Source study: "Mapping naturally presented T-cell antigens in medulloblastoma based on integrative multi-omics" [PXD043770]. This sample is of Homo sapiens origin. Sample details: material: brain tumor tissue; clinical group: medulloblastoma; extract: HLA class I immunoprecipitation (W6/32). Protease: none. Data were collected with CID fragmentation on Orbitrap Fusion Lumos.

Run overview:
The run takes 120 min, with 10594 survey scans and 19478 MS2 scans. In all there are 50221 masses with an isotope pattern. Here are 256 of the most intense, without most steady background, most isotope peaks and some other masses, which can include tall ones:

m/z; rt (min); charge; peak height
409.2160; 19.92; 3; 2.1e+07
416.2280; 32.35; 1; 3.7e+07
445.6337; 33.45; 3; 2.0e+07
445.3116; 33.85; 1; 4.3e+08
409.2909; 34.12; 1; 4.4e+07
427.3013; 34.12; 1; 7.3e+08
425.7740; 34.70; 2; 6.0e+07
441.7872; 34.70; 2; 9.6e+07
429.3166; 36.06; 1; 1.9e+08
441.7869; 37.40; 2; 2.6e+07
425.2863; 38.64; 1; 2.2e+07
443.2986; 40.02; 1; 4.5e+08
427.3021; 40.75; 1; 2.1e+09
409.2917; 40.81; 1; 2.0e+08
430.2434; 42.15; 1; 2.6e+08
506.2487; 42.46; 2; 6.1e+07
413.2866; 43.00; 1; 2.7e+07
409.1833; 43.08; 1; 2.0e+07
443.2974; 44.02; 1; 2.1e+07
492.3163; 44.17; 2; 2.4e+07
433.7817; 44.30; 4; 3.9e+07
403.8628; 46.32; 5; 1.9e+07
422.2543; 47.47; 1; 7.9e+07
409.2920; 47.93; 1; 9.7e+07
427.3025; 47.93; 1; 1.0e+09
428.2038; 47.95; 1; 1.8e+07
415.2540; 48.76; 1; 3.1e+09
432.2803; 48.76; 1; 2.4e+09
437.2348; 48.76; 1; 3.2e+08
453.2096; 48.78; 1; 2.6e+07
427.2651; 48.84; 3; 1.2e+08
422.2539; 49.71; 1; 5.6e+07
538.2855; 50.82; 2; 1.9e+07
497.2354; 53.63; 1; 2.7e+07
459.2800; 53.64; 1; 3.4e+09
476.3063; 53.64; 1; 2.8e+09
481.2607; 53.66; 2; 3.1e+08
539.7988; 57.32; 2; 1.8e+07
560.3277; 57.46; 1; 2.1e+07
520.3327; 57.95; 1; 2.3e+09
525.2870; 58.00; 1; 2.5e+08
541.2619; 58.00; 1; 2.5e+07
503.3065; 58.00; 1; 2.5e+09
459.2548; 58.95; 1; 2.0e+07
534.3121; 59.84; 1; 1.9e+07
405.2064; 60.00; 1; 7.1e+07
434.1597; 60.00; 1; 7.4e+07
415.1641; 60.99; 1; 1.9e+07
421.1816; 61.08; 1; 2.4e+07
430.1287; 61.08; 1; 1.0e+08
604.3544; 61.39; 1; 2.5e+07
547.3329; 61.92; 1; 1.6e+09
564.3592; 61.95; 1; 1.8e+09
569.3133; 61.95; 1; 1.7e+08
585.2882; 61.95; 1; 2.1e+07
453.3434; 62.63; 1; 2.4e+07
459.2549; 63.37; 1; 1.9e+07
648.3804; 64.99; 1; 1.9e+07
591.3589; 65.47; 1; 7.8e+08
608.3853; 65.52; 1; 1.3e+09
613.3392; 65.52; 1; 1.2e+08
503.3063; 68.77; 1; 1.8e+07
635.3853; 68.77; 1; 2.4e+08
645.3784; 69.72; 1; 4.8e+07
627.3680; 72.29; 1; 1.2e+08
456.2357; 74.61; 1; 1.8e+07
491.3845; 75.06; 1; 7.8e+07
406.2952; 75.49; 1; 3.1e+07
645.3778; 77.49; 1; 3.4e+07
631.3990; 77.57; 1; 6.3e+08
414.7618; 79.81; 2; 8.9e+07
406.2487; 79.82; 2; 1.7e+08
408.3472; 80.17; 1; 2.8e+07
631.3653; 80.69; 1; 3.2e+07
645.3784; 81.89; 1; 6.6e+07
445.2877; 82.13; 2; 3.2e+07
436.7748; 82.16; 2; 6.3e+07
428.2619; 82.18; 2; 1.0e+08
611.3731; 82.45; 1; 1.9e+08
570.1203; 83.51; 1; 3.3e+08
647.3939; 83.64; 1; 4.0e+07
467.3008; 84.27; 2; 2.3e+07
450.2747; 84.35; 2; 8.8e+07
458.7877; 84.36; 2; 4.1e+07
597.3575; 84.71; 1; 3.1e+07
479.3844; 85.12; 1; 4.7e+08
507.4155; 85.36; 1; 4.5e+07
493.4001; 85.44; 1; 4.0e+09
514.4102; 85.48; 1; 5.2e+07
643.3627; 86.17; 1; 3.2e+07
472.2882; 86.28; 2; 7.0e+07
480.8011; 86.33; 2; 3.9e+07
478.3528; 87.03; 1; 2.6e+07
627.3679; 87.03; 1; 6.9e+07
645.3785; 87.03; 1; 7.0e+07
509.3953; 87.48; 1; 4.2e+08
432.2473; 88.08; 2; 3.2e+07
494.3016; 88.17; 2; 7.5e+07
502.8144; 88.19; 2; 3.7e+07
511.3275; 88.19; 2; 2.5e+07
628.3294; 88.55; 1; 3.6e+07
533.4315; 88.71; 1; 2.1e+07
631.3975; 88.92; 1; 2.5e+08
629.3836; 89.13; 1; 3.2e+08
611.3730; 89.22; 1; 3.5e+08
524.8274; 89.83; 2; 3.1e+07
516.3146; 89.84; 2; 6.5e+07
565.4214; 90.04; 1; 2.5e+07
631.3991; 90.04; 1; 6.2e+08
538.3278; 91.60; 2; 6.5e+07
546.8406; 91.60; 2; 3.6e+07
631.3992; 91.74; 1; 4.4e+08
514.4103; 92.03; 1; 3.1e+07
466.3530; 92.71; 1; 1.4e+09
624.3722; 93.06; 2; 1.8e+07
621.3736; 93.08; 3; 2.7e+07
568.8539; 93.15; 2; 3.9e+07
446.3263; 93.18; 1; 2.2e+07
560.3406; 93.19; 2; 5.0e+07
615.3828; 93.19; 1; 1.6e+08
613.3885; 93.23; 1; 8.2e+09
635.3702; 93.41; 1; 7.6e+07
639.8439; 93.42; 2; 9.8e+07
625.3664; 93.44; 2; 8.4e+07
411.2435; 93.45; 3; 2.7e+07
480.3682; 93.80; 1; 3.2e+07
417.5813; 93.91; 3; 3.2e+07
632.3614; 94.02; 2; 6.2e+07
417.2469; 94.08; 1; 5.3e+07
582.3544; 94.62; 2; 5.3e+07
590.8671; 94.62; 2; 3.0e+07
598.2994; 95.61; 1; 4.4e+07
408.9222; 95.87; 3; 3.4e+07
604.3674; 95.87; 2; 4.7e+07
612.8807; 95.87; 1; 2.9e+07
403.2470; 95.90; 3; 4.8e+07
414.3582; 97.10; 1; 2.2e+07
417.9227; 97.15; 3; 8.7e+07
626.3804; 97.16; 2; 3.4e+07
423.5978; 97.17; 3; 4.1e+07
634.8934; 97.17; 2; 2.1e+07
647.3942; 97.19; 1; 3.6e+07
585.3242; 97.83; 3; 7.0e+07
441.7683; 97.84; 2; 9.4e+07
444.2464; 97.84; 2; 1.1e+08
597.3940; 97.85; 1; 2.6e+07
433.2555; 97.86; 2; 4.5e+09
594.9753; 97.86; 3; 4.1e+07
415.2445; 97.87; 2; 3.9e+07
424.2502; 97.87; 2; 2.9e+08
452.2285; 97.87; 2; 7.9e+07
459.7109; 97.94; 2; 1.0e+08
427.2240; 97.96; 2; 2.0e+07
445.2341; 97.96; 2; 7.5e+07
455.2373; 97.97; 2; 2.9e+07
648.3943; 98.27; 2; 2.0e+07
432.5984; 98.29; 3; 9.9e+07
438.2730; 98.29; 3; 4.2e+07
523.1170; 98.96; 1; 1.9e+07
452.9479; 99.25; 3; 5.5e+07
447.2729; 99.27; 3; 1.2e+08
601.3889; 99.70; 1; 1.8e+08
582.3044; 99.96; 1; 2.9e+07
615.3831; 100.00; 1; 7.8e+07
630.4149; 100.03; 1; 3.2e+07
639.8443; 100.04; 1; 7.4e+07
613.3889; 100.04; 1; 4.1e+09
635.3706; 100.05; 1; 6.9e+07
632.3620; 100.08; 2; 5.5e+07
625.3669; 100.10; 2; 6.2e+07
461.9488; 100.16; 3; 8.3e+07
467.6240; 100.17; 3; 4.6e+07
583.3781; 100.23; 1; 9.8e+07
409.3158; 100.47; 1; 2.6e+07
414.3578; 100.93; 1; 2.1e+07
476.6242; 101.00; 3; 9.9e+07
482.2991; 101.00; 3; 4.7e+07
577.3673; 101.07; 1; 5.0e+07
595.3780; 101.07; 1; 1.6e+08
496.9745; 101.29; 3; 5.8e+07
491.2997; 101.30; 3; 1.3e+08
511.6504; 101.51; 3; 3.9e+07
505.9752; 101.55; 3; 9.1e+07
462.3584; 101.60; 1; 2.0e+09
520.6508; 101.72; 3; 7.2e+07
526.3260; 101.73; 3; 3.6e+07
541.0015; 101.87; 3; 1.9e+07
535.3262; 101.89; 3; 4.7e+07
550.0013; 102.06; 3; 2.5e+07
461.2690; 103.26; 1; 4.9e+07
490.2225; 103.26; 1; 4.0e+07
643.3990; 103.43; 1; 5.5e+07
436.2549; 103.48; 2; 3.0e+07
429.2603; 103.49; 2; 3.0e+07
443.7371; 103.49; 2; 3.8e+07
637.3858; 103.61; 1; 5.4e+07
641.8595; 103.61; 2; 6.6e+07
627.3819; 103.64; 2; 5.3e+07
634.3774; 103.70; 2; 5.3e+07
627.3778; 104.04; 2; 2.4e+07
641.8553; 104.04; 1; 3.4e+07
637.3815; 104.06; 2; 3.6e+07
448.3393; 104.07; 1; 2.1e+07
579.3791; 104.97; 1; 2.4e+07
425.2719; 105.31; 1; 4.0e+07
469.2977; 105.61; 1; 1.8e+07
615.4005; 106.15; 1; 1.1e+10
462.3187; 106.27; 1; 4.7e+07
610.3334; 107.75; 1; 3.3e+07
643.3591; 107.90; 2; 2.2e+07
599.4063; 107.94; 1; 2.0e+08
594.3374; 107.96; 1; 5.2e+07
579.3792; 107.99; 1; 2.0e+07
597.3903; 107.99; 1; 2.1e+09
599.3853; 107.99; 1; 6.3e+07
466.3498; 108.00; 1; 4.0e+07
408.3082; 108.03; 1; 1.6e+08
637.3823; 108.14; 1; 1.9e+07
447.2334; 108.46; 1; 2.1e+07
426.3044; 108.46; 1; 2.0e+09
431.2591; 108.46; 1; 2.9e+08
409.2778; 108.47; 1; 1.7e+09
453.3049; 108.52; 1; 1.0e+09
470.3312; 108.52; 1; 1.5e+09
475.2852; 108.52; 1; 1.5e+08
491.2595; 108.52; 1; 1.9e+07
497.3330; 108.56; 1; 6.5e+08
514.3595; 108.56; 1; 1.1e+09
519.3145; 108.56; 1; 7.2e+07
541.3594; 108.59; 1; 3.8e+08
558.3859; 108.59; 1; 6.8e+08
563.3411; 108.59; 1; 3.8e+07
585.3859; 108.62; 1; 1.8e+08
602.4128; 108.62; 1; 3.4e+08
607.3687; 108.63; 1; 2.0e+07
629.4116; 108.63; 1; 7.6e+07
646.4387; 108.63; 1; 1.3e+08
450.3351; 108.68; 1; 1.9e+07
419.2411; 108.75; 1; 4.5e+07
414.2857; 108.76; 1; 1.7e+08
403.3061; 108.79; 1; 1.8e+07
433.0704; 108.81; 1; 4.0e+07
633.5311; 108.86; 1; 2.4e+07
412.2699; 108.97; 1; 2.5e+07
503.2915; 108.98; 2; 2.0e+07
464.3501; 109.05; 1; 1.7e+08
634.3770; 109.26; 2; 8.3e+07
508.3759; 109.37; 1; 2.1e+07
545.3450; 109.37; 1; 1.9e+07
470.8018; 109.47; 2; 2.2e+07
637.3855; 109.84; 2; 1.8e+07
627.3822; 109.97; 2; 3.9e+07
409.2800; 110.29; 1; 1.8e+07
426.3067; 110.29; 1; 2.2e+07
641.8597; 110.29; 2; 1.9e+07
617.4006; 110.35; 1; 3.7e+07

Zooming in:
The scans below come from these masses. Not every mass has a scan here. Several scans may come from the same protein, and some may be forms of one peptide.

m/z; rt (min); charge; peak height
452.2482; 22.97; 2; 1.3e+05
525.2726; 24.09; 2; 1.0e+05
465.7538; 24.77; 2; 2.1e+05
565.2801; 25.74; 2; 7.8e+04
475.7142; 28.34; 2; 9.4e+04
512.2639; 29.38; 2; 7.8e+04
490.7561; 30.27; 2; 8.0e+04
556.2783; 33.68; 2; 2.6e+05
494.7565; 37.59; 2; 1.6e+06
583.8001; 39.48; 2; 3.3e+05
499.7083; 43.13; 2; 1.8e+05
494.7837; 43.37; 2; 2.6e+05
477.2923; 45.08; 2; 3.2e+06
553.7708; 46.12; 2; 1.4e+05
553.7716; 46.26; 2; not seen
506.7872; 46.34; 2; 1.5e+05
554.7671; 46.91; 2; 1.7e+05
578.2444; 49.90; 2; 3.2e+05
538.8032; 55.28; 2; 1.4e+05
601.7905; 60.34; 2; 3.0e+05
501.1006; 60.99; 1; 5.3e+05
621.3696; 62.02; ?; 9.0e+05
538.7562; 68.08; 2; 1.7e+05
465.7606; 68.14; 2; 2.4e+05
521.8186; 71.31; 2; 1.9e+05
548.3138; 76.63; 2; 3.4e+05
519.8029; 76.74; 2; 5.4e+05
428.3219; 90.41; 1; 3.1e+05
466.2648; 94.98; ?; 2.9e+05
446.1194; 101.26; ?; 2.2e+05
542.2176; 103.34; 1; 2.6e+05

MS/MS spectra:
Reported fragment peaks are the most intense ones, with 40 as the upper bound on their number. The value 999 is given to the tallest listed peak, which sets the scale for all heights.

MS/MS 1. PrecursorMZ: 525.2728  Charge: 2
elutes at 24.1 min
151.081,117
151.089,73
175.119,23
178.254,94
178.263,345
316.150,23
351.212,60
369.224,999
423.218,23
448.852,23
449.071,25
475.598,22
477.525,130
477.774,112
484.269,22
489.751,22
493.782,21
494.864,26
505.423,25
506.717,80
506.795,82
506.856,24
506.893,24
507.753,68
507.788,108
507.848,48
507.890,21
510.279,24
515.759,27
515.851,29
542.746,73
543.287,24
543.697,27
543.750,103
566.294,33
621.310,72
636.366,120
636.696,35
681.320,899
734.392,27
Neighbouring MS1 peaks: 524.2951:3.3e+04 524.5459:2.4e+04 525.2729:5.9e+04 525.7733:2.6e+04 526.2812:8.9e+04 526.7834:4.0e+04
Leading candidate: SVELHDPPR
Certainty: 0.99
Peak assignments: 369.224 y3, 681.320 b6, 621.310 y5, 351.212 y3-H2O, 566.294 b5, 734.392 y6, 423.218 y7-H2O++, 316.150 b3, 175.119 y1

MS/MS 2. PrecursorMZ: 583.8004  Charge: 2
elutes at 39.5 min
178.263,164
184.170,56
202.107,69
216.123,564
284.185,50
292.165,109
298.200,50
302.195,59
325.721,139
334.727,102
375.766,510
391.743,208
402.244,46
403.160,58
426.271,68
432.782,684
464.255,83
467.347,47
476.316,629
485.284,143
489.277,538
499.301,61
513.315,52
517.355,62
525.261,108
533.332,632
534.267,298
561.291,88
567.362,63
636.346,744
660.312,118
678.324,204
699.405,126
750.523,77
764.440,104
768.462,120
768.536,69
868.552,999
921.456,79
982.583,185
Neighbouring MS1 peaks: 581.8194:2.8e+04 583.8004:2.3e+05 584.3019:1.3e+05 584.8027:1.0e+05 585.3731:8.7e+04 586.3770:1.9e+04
Leading candidate: [Gln->pyro-Glu]-QQYKFSRQV
Certainty: 0.99
Peak assignments: 636.346 y5, 489.277 y4, 678.324 b5, 660.312 b5-H2O, 525.261 b8++, 764.440 y6, 464.255 y7++, 921.456 b7, 403.160 b3, 402.244 y3

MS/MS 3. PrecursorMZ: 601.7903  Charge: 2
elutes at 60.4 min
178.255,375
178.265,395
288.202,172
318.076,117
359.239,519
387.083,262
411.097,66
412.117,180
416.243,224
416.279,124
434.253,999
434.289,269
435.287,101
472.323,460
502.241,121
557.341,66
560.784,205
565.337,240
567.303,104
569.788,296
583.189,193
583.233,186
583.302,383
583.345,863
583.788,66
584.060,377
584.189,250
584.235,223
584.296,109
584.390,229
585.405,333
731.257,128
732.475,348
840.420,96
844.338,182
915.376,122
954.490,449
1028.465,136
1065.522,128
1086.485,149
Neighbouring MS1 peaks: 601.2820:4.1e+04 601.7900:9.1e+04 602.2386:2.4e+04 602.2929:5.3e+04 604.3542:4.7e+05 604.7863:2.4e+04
Leading candidate: MAYDCFIAIR
Certainty: 0.95
Peak assignments: 359.239 y3, 472.323 y4, 584.189 b5, 844.338 b7, 288.202 y2, 1028.465 b9, 731.257 b6, 915.376 b8

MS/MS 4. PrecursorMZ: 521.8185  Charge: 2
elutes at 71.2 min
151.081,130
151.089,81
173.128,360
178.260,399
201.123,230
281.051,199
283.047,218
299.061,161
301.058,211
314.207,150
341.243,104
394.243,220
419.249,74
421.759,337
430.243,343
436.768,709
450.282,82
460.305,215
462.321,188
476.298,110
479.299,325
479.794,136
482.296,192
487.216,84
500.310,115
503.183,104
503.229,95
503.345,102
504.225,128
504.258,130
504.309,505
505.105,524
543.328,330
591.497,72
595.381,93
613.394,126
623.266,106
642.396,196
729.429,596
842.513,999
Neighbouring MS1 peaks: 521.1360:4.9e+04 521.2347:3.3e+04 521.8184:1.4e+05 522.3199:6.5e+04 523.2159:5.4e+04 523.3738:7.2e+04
Leading candidate: SIISVLPWK
Certainty: 0.99
Peak assignments: 842.513 y7, 729.429 y6, 173.128 a2, 430.243 y3, 421.759 y7++, 543.328 y4, 201.123 b2, 642.396 y5, 482.296 b5-H2O, 314.207 b3, 613.394 b6, 500.310 b5, 595.381 b6-H2O

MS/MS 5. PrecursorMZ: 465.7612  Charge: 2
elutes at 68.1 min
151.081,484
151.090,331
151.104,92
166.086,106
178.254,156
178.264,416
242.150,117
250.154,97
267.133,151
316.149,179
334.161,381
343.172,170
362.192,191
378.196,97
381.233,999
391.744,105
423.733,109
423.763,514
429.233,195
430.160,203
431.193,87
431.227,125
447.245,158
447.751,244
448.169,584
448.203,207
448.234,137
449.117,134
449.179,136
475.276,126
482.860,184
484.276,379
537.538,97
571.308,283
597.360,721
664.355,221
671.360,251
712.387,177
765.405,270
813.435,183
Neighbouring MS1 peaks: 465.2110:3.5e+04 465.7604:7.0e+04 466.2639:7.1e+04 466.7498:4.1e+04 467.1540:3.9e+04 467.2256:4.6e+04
Leading candidate: IQLELDTV
Certainty: 0.80
Runners-up: QLELIDLS (0.10); LEQLLDSI (0.05)
Peak assignments, assuming the first: 597.360 b5, 334.161 y3, 484.276 b4, 671.360 y6-H2O, 429.233 y4-H2O, 813.435 b7, 316.149 y3-H2O, 712.387 b6, 447.245 y4, 242.150 b2

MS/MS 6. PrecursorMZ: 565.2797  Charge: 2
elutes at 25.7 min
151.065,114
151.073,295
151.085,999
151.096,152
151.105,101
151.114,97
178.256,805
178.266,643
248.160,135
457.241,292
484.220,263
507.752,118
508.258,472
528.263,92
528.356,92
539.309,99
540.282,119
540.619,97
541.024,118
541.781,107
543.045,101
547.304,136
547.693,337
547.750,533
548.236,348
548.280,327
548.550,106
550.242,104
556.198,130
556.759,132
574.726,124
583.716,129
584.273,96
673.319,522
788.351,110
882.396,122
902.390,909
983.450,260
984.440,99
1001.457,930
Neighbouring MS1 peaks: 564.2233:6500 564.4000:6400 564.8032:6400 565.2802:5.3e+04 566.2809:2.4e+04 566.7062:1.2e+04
Leading candidate: KVNDDFYTK
Certainty: 0.99
Peak assignments: 1001.457 y8, 902.390 y7, 673.319 y5, 457.241 b4, 983.450 b8, 248.160 y2, 882.396 b7, 540.282 y4-H2O, 788.351 y6, 984.440 y8-NH3

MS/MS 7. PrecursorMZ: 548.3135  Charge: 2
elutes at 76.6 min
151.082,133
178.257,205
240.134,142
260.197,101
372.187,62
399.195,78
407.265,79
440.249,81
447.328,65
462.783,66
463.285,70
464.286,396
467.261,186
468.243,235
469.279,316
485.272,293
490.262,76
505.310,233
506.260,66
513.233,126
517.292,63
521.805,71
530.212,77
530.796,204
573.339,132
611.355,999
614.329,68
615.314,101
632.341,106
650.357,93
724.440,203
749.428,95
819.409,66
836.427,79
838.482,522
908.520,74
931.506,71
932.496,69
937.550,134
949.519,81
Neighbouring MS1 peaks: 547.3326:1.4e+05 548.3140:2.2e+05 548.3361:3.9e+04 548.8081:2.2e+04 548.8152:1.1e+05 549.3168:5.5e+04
Leading candidate: GTVNIFGFLK
Certainty: 0.99
Peak assignments: 611.355 y5, 838.482 y7, 464.286 y4, 469.279 y8++, 485.272 b5, 468.243 b5-NH3, 724.440 y6, 467.261 b5-H2O, 240.134 b3-H2O, 937.550 y8, 632.341 b6, 260.197 y2, 615.314 b6-NH3, 949.519 b9, 407.265 y3, 836.427 b8, 931.506 b9-H2O, 932.496 b9-NH3, 614.329 b6-H2O, 819.409 b8-NH3, 372.187 b4

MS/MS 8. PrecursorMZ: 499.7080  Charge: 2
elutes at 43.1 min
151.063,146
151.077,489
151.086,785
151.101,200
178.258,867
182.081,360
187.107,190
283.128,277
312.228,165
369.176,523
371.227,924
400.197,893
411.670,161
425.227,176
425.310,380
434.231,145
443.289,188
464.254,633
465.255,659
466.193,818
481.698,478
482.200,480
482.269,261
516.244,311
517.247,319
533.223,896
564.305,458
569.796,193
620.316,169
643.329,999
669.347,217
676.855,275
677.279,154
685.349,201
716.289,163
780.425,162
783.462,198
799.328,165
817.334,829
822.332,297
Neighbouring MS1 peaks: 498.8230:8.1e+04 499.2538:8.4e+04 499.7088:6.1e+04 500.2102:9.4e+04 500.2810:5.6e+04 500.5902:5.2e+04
Leading candidate: SAYGSSYTY
Certainty: 0.99
Peak assignments: 533.223 y4, 817.334 b8, 466.193 b5, 182.081 y1, 822.332 y7-H2O, 283.128 y2, 799.328 b8-H2O, 716.289 b7, 677.279 y6

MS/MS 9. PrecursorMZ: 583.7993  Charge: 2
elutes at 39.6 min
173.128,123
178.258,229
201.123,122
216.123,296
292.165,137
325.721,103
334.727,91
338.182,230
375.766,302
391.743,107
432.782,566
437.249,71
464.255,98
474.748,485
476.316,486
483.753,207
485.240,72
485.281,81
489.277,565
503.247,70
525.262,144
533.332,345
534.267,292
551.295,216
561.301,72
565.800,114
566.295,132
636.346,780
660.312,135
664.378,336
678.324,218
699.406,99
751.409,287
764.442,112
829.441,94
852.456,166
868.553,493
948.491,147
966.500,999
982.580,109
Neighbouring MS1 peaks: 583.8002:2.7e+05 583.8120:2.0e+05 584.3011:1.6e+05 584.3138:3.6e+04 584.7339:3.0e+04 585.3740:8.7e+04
Same precursor as scan 2 and at about the same time. Recurring here: that scan's b5, b8++, y4, y5, y6 and y7++.
Leading candidate: [Gln->pyro-Glu]-QQYKFSRQV
Certainty: 0.99
Peak assignments: 636.346 y5, 489.277 y4, 678.324 b5, 525.262 b8++, 660.312 b5-H2O, 764.442 y6, 464.255 y7++
Another precursor seems to contribute: TVNTSLNVYR (2+, m/z 583.81): 201.123 b2, 338.182 y2, 437.249 y3, 503.247 b5, 551.295 y4, 664.378 y5, 751.409 y6, 829.441 b8, 852.456 y7, 966.500 y8

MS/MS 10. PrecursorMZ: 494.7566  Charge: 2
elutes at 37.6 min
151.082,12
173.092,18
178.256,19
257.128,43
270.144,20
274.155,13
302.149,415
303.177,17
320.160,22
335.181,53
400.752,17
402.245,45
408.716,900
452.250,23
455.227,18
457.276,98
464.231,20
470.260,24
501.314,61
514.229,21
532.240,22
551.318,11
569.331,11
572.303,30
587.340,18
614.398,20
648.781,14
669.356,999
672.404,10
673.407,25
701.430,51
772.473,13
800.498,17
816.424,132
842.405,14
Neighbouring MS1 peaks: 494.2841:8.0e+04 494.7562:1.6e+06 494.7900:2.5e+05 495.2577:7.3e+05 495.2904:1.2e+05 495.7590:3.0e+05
Leading candidate: ATFPDPNVK
Certainty: 0.99
Peak assignments: 669.356 y6, 408.716 y7++, 302.149 b3-H2O, 816.424 y7, 457.276 y4, 335.181 y6++, 572.303 y5, 320.160 b3, 532.240 b5, 514.229 b5-H2O, 173.092 b2, 842.405 b8

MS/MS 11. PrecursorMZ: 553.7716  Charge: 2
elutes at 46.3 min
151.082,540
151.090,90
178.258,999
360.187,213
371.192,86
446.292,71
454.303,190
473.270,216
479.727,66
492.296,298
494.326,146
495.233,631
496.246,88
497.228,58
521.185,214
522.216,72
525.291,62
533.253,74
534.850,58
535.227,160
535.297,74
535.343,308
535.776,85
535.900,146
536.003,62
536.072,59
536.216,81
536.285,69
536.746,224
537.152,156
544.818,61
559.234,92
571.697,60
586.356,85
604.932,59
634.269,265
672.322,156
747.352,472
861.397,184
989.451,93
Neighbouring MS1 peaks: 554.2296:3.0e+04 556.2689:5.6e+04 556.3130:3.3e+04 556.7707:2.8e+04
Leading candidate: EEDFILNNL
Certainty: 0.99
Peak assignments: 747.352 b6, 634.269 b5, 473.270 y4, 521.185 b4, 360.187 y3, 861.397 b7, 586.356 y5

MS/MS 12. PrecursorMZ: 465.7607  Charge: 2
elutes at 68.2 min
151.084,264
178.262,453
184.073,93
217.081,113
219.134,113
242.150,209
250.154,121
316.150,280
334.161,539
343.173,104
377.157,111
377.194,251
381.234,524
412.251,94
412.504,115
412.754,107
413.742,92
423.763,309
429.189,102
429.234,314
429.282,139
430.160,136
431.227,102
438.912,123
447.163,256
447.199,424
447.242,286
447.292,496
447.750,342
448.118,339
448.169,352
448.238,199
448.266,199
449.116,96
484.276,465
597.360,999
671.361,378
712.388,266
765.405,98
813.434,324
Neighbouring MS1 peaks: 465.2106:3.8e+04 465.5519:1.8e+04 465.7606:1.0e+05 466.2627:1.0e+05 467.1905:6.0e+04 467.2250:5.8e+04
Leading candidate: IQLELDTV
Certainty: 0.90
Runners-up: QLELIDLS (0.10)
Peak assignments, assuming the first: 597.360 b5, 334.161 y3, 484.276 b4, 671.361 y6-H2O, 813.434 b7, 429.234 y4-H2O, 447.242 y4, 316.150 y3-H2O, 712.388 b6, 242.150 b2, 217.081 internal-DT, 219.134 y2

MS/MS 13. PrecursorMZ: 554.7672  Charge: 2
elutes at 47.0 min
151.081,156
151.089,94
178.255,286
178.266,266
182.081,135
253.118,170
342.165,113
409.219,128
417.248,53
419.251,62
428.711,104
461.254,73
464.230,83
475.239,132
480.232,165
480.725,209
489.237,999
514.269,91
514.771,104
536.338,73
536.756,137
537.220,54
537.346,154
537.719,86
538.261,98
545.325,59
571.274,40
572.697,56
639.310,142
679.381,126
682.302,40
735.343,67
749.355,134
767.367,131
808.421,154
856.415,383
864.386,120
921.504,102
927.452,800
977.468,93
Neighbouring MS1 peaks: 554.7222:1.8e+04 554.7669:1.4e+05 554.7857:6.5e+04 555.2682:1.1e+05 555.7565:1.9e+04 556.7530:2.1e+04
Leading candidate: [Acetyl]-ADIQTERAY
Certainty: 0.99
Peak assignments: 489.237 y8-H2O++, 927.452 b8, 856.415 b7, 253.118 y2, 639.310 y5, 182.081 y1, 749.355 y6-H2O, 767.367 y6, 409.219 y3, 342.165 b3, 428.711 b7++, 538.261 y4, 977.468 y8-H2O, 464.230 b8++, 571.274 b5, 682.302 b6-H2O

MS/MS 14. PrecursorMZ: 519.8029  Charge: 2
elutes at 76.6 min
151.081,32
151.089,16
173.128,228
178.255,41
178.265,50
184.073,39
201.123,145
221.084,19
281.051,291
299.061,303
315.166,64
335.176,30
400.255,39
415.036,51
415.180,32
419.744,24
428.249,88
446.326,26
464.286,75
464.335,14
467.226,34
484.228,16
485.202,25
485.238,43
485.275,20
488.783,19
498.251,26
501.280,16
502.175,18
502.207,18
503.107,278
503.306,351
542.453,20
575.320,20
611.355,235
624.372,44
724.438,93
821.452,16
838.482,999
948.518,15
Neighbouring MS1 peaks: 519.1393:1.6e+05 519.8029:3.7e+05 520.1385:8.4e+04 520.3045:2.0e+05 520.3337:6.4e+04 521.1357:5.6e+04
Relative to scan 7, this peptide measures about 57.02 Da lighter. Recurring here: that scan's y4, y5, y6 and y7. Moved by the same mass: scan 7's b4 to 315.166 (b3 here), b5 to 428.249 (b4 here), b6 to 575.320 (b5 here).
Leading candidate: TVNIFGFLK
Certainty: 0.99
Peak assignments: 838.482 y7, 611.355 y5, 173.128 a2, 201.123 b2, 724.438 y6, 428.249 b4, 464.286 y4, 315.166 b3, 400.255 a4, 419.744 y7++, 575.320 b5, 821.452 y7-NH3

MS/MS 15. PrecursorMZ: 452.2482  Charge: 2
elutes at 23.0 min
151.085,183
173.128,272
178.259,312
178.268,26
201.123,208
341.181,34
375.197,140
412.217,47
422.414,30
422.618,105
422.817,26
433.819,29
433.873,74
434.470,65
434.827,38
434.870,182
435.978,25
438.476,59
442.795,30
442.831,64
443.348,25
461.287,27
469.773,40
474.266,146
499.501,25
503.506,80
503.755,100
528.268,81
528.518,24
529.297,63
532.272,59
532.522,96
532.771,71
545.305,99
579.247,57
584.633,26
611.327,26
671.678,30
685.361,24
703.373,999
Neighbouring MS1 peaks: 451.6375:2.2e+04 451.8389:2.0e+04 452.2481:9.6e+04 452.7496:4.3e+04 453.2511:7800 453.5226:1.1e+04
Leading candidate: TVSAAVAER
Certainty: 0.99
Peak assignments: 703.373 y7, 173.128 a2, 201.123 b2, 474.266 y4, 375.197 y3, 545.305 y5, 529.297 b6, 412.217 b5-H2O, 341.181 b4-H2O, 685.361 y7-H2O

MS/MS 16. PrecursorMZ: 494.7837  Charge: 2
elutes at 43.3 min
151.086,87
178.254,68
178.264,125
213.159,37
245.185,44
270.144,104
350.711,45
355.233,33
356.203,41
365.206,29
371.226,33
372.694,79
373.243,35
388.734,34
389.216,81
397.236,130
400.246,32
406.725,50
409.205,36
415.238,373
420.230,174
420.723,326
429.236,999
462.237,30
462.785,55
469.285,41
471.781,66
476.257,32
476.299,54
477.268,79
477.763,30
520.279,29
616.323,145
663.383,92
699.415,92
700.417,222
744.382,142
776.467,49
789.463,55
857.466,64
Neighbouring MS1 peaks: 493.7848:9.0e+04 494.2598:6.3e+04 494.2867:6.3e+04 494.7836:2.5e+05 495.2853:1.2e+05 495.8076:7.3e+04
Leading candidate: AQRLM[Oxidation]QLI
Certainty: 0.99
Peak assignments: 429.236 b7++, 420.723 b7-NH3++, 420.230 b7-H2O++, 616.323 b5, 744.382 b6, 372.694 b6++, 857.466 b7, 462.785 parent-CH4SO++, 789.463 y6, 245.185 y2, 469.285 b4, 356.203 b3, 373.243 y3, 355.233 y3-H2O, 520.279 y4

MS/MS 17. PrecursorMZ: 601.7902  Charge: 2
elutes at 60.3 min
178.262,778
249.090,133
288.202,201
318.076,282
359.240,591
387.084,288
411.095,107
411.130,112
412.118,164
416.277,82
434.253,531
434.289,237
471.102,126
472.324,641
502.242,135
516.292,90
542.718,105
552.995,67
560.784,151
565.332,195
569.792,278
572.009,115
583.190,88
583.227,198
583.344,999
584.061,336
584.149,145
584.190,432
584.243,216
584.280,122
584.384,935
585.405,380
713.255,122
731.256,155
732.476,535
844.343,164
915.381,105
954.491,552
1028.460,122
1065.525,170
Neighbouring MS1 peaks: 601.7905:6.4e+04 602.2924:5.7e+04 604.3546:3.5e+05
The same precursor as scan 3 and at about the same time. Shared peaks include scan 3's b5, b6, b7, b8, b9, y2, y3 and y4.
Leading candidate: MAYDCFIAIR
Certainty: 0.95
Peak assignments: 472.324 y4, 359.240 y3, 584.190 b5, 288.202 y2, 844.343 b7, 731.256 b6, 1028.460 b9, 713.255 b6-H2O, 915.381 b8

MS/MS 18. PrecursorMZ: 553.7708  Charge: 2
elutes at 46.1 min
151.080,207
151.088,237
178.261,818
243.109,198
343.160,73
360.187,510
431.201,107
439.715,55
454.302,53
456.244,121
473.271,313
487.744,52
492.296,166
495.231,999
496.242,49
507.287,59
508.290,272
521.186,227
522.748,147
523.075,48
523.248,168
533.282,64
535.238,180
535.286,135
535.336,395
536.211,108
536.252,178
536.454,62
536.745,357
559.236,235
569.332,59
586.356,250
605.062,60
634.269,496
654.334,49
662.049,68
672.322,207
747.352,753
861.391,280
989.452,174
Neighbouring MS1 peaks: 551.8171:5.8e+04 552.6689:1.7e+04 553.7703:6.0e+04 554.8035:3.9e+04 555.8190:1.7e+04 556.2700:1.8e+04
Same precursor as scan 11 and at about the same time. Shared peaks include scan 11's b4, b5, b6, b7, y3, y4 and y5.
Leading candidate: EEDFILNNL
Certainty: 0.98
Peak assignments: 747.352 b6, 360.187 y3, 634.269 b5, 473.271 y4, 861.391 b7, 586.356 y5, 521.186 b4, 456.244 y4-NH3, 343.160 y3-NH3, 569.332 y5-NH3

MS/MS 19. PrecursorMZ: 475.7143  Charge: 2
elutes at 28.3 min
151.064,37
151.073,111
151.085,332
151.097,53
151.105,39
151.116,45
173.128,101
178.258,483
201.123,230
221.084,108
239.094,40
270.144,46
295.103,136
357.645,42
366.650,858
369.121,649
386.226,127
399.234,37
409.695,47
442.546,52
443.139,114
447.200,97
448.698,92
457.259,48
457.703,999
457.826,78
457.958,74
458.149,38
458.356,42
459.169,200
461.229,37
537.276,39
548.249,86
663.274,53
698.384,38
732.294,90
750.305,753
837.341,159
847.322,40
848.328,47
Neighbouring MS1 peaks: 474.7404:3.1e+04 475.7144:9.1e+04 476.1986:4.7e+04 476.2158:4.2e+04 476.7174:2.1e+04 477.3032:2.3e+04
Leading candidate: LSSDTSGHF
Certainty: 0.99
Peak assignments: 366.650 y7-H2O++, 750.305 y7, 201.123 b2, 837.341 y8, 173.128 a2, 447.200 y4, 732.294 y7-H2O, 548.249 y5, 663.274 y6, 270.144 b3-H2O

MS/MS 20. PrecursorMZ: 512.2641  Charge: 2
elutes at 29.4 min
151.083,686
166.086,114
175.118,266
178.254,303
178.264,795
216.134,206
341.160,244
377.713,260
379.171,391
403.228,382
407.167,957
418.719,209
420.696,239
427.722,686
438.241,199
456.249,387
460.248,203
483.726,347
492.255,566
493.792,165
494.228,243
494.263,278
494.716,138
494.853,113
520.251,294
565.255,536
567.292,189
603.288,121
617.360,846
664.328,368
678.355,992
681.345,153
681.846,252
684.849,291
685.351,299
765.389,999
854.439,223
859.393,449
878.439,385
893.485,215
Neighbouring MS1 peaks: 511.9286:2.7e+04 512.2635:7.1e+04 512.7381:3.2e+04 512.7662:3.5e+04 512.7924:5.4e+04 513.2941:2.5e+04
Leading candidate: [Gln->pyro-Glu]-QASHITVER
Certainty: 0.99
Peak assignments: 407.167 b4, 617.360 y5, 492.255 a5, 379.171 a4, 403.228 y3, 520.251 b5, 175.118 y1, 377.713 y6++, 603.288 b6-H2O

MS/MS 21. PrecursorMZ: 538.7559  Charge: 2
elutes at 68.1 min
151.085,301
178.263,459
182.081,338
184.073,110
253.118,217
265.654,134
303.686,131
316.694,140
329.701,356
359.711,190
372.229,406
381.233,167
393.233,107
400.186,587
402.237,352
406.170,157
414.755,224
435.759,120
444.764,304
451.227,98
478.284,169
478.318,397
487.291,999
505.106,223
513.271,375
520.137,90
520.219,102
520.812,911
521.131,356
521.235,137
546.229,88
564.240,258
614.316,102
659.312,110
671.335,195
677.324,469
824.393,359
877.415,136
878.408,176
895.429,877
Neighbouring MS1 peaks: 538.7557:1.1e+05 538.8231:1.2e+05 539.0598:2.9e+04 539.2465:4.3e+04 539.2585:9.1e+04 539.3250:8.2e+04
Leading candidate: AGYNGTIFAY
Certainty: 0.99
Peak assignments: 895.429 b9, 400.186 y3, 677.324 b7, 513.271 y4, 824.393 b8, 182.081 y1, 564.240 b6, 253.118 y2, 671.335 y6, 878.408 b9-NH3, 406.170 b4, 877.415 b9-H2O, 659.312 b7-H2O, 614.316 y5, 546.229 b6-H2O

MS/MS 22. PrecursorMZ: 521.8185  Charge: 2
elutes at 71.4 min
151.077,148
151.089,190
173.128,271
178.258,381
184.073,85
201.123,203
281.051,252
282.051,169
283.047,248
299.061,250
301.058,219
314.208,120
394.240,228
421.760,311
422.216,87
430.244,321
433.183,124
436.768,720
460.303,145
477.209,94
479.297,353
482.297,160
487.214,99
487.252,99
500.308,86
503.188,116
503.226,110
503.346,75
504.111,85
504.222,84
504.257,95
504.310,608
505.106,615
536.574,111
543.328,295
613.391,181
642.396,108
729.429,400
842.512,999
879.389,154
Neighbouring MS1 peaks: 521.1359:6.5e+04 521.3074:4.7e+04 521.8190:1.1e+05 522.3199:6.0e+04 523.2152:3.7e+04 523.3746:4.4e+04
The same precursor as scan 4 and at about the same time. The peaks in common include that scan's b5, b6, y3, y4, y5, y6, y7 and y7++.
Leading candidate: SIISVLPWK
Certainty: 0.99
Peak assignments: 842.512 y7, 729.429 y6, 430.244 y3, 421.760 y7++, 543.328 y4, 173.128 a2, 201.123 b2, 613.391 b6, 482.297 b5-H2O, 314.208 b3, 642.396 y5, 500.308 b5

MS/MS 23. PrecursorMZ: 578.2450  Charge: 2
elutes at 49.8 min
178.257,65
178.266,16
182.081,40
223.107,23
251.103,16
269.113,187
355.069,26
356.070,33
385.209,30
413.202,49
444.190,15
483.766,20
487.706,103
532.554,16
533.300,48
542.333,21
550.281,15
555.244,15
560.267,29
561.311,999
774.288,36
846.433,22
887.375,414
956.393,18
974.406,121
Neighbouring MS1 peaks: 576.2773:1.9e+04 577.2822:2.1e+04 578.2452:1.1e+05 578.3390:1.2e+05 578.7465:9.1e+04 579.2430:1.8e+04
Leading candidate: [Gln->pyro-Glu]-QEEQEFLSY
Certainty: 0.90
Peak assignments: 887.375 b7, 269.113 y2, 974.406 b8, 182.081 y1, 774.288 b6, 956.393 b8-H2O, 251.103 y2-H2O

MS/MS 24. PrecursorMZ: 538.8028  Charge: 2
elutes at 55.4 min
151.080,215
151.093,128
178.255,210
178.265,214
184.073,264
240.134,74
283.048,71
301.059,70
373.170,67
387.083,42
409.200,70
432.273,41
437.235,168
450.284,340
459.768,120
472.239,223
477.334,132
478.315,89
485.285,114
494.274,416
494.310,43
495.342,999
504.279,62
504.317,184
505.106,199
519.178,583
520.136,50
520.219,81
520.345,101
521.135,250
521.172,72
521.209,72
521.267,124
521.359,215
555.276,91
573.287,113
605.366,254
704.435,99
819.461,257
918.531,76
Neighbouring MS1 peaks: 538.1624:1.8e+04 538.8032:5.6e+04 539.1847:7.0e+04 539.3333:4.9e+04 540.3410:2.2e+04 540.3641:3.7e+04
Leading candidate: GTVDVTPFIK
Certainty: 0.99
Peak assignments: 819.461 y7, 605.366 y5, 472.239 b5, 504.317 y4, 459.768 y8++, 573.287 b6, 704.435 y6, 555.276 b6-H2O, 918.531 y8, 240.134 b3-H2O, 373.170 b4

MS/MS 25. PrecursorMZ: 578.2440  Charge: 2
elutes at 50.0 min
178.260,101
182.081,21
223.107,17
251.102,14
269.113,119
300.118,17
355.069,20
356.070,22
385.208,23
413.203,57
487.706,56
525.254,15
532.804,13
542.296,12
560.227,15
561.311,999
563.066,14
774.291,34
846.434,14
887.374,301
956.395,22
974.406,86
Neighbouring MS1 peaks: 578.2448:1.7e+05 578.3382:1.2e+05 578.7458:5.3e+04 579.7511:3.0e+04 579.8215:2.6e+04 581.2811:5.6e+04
The same precursor as scan 23 and at about the same time. Recurring here: that scan's b6, b7, b8, y1 and y2.
Leading candidate: [Gln->pyro-Glu]-QEEQEFLSY
Certainty: 0.90
Peak assignments: 887.374 b7, 269.113 y2, 974.406 b8, 774.291 b6, 956.395 b8-H2O, 182.081 y1, 251.102 y2-H2O

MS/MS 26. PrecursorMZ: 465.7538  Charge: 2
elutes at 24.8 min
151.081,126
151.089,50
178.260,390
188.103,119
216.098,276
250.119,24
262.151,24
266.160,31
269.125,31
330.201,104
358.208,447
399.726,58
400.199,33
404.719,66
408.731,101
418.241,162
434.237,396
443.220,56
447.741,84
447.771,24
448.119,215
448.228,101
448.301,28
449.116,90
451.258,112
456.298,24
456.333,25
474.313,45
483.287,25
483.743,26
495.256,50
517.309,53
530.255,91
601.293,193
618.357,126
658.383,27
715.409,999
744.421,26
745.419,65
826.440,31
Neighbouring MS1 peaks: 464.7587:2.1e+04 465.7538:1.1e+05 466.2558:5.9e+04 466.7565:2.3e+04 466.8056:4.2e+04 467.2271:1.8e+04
Leading candidate: NTPTVGVSR
Certainty: 0.99
Peak assignments: 715.409 y7, 358.208 y7++, 216.098 b2, 418.241 y4, 618.357 y6, 188.103 a2, 408.731 y8++, 399.726 y8-H2O++, 517.309 y5, 495.256 b5-H2O, 262.151 y2

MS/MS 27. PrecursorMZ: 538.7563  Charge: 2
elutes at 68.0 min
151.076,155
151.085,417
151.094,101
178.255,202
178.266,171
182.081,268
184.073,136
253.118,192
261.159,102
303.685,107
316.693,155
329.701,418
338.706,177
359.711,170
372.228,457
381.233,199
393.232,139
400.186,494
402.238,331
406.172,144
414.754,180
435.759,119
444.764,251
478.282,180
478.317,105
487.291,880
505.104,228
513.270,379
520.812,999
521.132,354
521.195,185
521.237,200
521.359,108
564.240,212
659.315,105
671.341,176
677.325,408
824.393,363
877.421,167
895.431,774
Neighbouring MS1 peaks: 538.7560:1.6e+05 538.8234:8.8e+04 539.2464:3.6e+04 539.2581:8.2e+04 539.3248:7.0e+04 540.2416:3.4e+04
Same precursor as scan 21 and at about the same time. The peaks in common include that scan's b7, b8, b9, y1, y2, y3, y4 and y6.
Leading candidate: AGYNGTIFAY
Certainty: 0.98
Peak assignments: 895.431 b9, 400.186 y3, 677.325 b7, 513.270 y4, 824.393 b8, 182.081 y1, 564.240 b6, 253.118 y2, 671.341 y6, 877.421 b9-H2O, 406.172 b4, 659.315 b7-H2O

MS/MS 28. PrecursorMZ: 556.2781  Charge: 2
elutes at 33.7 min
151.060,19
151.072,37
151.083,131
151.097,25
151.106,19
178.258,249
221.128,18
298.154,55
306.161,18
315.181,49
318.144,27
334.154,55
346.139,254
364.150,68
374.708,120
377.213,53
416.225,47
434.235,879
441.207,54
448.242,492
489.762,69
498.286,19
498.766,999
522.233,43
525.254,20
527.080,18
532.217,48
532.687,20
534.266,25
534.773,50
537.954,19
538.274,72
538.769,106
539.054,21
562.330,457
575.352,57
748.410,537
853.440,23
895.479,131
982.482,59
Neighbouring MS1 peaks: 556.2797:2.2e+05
Leading candidate: DTFWKGTTR
Certainty: 0.99
Peak assignments: 498.766 y8++, 434.235 y4, 748.410 y6, 448.242 y7++, 562.330 y5, 346.139 b3-H2O, 895.479 y7, 374.708 y6++, 489.762 y8-H2O++, 364.150 b3, 334.154 internal-FW, 377.213 y3, 315.181 internal-WK, 532.217 b4-H2O, 416.225 y4-H2O, 306.161 internal-FW-CO

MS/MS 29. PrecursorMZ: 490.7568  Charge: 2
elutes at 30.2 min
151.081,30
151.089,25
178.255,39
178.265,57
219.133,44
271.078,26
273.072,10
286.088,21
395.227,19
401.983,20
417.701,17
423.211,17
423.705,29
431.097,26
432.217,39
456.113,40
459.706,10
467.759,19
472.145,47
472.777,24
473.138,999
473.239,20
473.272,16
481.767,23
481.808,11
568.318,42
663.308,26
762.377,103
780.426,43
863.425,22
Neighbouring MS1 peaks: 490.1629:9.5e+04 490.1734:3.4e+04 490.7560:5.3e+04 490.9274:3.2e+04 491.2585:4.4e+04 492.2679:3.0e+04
Leading candidate: AEKNGYVTV
Certainty: 0.99
Peak assignments: 762.377 b7, 219.133 y2, 780.426 y7, 432.217 b8++, 423.705 b8-NH3++, 663.308 b6, 863.425 b8, 423.211 b8-H2O++

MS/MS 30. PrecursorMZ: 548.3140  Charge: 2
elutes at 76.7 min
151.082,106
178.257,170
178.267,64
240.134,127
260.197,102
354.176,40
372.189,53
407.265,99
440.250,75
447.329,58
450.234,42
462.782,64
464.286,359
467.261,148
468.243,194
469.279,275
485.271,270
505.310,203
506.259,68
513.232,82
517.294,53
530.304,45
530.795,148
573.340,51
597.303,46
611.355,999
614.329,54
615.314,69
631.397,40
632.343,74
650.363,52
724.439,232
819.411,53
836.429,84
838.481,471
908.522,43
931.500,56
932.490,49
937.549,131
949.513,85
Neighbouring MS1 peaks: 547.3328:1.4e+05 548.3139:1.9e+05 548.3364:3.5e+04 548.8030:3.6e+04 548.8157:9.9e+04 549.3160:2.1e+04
The same precursor as scan 7 and at about the same time. Recurring here: scan 7's y2, y3, y4, y5, y6, y7, y8 and y8++.
Leading candidate: GTVNIFGFLK
Certainty: 0.99
Peak assignments: 611.355 y5, 838.481 y7, 464.286 y4, 469.279 y8++, 485.271 b5, 724.439 y6, 468.243 b5-NH3, 467.261 b5-H2O, 937.549 y8, 240.134 b3-H2O, 260.197 y2, 407.265 y3, 949.513 b9, 836.429 b8, 632.343 b6, 615.314 b6-NH3, 931.500 b9-H2O, 614.329 b6-H2O, 819.411 b8-NH3, 372.189 b4, 932.490 b9-NH3, 354.176 b4-H2O

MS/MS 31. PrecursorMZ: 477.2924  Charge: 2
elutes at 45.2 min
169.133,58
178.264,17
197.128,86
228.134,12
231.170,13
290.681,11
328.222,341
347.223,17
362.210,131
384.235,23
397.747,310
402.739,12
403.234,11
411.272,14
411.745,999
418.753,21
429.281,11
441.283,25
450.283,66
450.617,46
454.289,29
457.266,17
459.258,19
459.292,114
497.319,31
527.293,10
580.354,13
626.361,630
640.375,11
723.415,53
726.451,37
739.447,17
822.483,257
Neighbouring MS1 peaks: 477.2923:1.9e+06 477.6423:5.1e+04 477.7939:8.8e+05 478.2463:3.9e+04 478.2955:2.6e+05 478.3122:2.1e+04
Leading candidate: VQRLEPVI
Certainty: 0.99
Peak assignments: 411.745 b7++, 626.361 b5, 328.222 y3, 822.483 b7, 362.210 b6++, 197.128 internal-PV, 169.133 internal-PV-CO, 723.415 b6, 726.451 y6, 497.319 b4, 384.235 b3, 418.753 y7-H2O++, 457.266 y4, 231.170 y2, 228.134 b2, 402.739 b7-H2O++, 403.234 b7-NH3++, 527.293 internal-QRLE

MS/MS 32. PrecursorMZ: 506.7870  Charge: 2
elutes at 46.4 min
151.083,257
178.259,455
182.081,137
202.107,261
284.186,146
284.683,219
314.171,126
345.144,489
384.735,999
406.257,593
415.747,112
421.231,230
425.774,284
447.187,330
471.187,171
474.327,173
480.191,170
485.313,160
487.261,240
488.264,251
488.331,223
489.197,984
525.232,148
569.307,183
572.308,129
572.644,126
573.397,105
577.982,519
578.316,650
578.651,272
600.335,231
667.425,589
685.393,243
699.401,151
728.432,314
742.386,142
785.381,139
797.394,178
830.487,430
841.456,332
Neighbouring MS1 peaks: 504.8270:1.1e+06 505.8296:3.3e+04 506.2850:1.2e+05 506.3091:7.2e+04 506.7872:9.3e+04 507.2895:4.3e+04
Leading candidate: VDVVDPKQL
Certainty: 0.90
Peak assignments: 600.335 y5, 485.313 y4, 699.401 y6, 314.171 b3

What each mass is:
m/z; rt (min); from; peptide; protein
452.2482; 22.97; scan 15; TVSAAVAER; TSPYL1
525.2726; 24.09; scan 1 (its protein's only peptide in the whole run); SVELHDPPR; AFF2 (rests on one peptide)
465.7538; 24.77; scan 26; NTPTVGVSR; FCHO2
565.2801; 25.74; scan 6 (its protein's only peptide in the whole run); KVNDDFYTK; SHISA9 (rests on one peptide)
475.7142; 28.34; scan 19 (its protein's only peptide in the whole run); LSSDTSGHF; ANXA6 (rests on one peptide)
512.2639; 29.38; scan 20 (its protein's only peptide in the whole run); [Gln->pyro-Glu]-QASHITVER; NEFM (rests on one peptide)
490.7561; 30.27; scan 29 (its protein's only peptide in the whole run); AEKNGYVTV; SNF8 (rests on one peptide)
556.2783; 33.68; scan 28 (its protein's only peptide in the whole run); DTFWKGTTR; ILK (rests on one peptide)
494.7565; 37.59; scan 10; ATFPDPNVK; USF1
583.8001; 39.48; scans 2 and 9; [Gln->pyro-Glu]-QQYKFSRQV; PTPRZ1
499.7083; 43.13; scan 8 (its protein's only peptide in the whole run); SAYGSSYTY; YTHDF1 (rests on one peptide)
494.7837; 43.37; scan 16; AQRLM[Oxidation]QLI; MED12
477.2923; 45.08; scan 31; VQRLEPVI; PFKFB2 (or a close relative)
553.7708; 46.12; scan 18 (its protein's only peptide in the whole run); EEDFILNNL; DMXL1 (rests on one peptide)
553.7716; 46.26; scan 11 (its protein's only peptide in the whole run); EEDFILNNL; DMXL1 (rests on one peptide)
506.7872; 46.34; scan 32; VDVVDPKQL; PRMT1
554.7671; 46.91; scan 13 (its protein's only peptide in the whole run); [Acetyl]-ADIQTERAY; RPS11 (rests on one peptide)
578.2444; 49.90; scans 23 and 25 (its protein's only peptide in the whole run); [Gln->pyro-Glu]-QEEQEFLSY; CLEC4E (rests on one peptide)
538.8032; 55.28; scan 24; GTVDVTPFIK; OGA
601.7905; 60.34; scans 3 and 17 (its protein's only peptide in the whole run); MAYDCFIAIR; OR51B2 (rests on one peptide)
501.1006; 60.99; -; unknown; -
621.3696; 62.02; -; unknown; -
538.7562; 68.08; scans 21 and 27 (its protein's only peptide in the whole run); AGYNGTIFAY; KIF5A (or a close relative) (rests on one peptide)
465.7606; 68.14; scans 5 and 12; IQLELDTV; TSPYL1
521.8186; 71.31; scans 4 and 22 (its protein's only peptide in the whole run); SIISVLPWK; CDK5R1 (rests on one peptide)
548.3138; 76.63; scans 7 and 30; GTVNIFGFLK; PTPRZ1
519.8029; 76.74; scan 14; TVNIFGFLK; PTPRZ1
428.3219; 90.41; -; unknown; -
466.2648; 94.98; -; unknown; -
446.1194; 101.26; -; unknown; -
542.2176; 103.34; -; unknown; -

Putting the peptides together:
- Scans 2, 7, 9, 14 and 30: 3 peptides of Receptor-type tyrosine-protein phosphatase zeta (PTPRZ1, P23471). These scans cover residues 288-296 and 1957-1966 of its 2315 residues.
- Scans 12 and 15: 2 peptides of Testis-specific Y-encoded-like protein 1 (TSPYL1, Q9H0U9). These scans cover residues 162-170 and 235-242 of its 437 residues. Scan 5 may belong here too.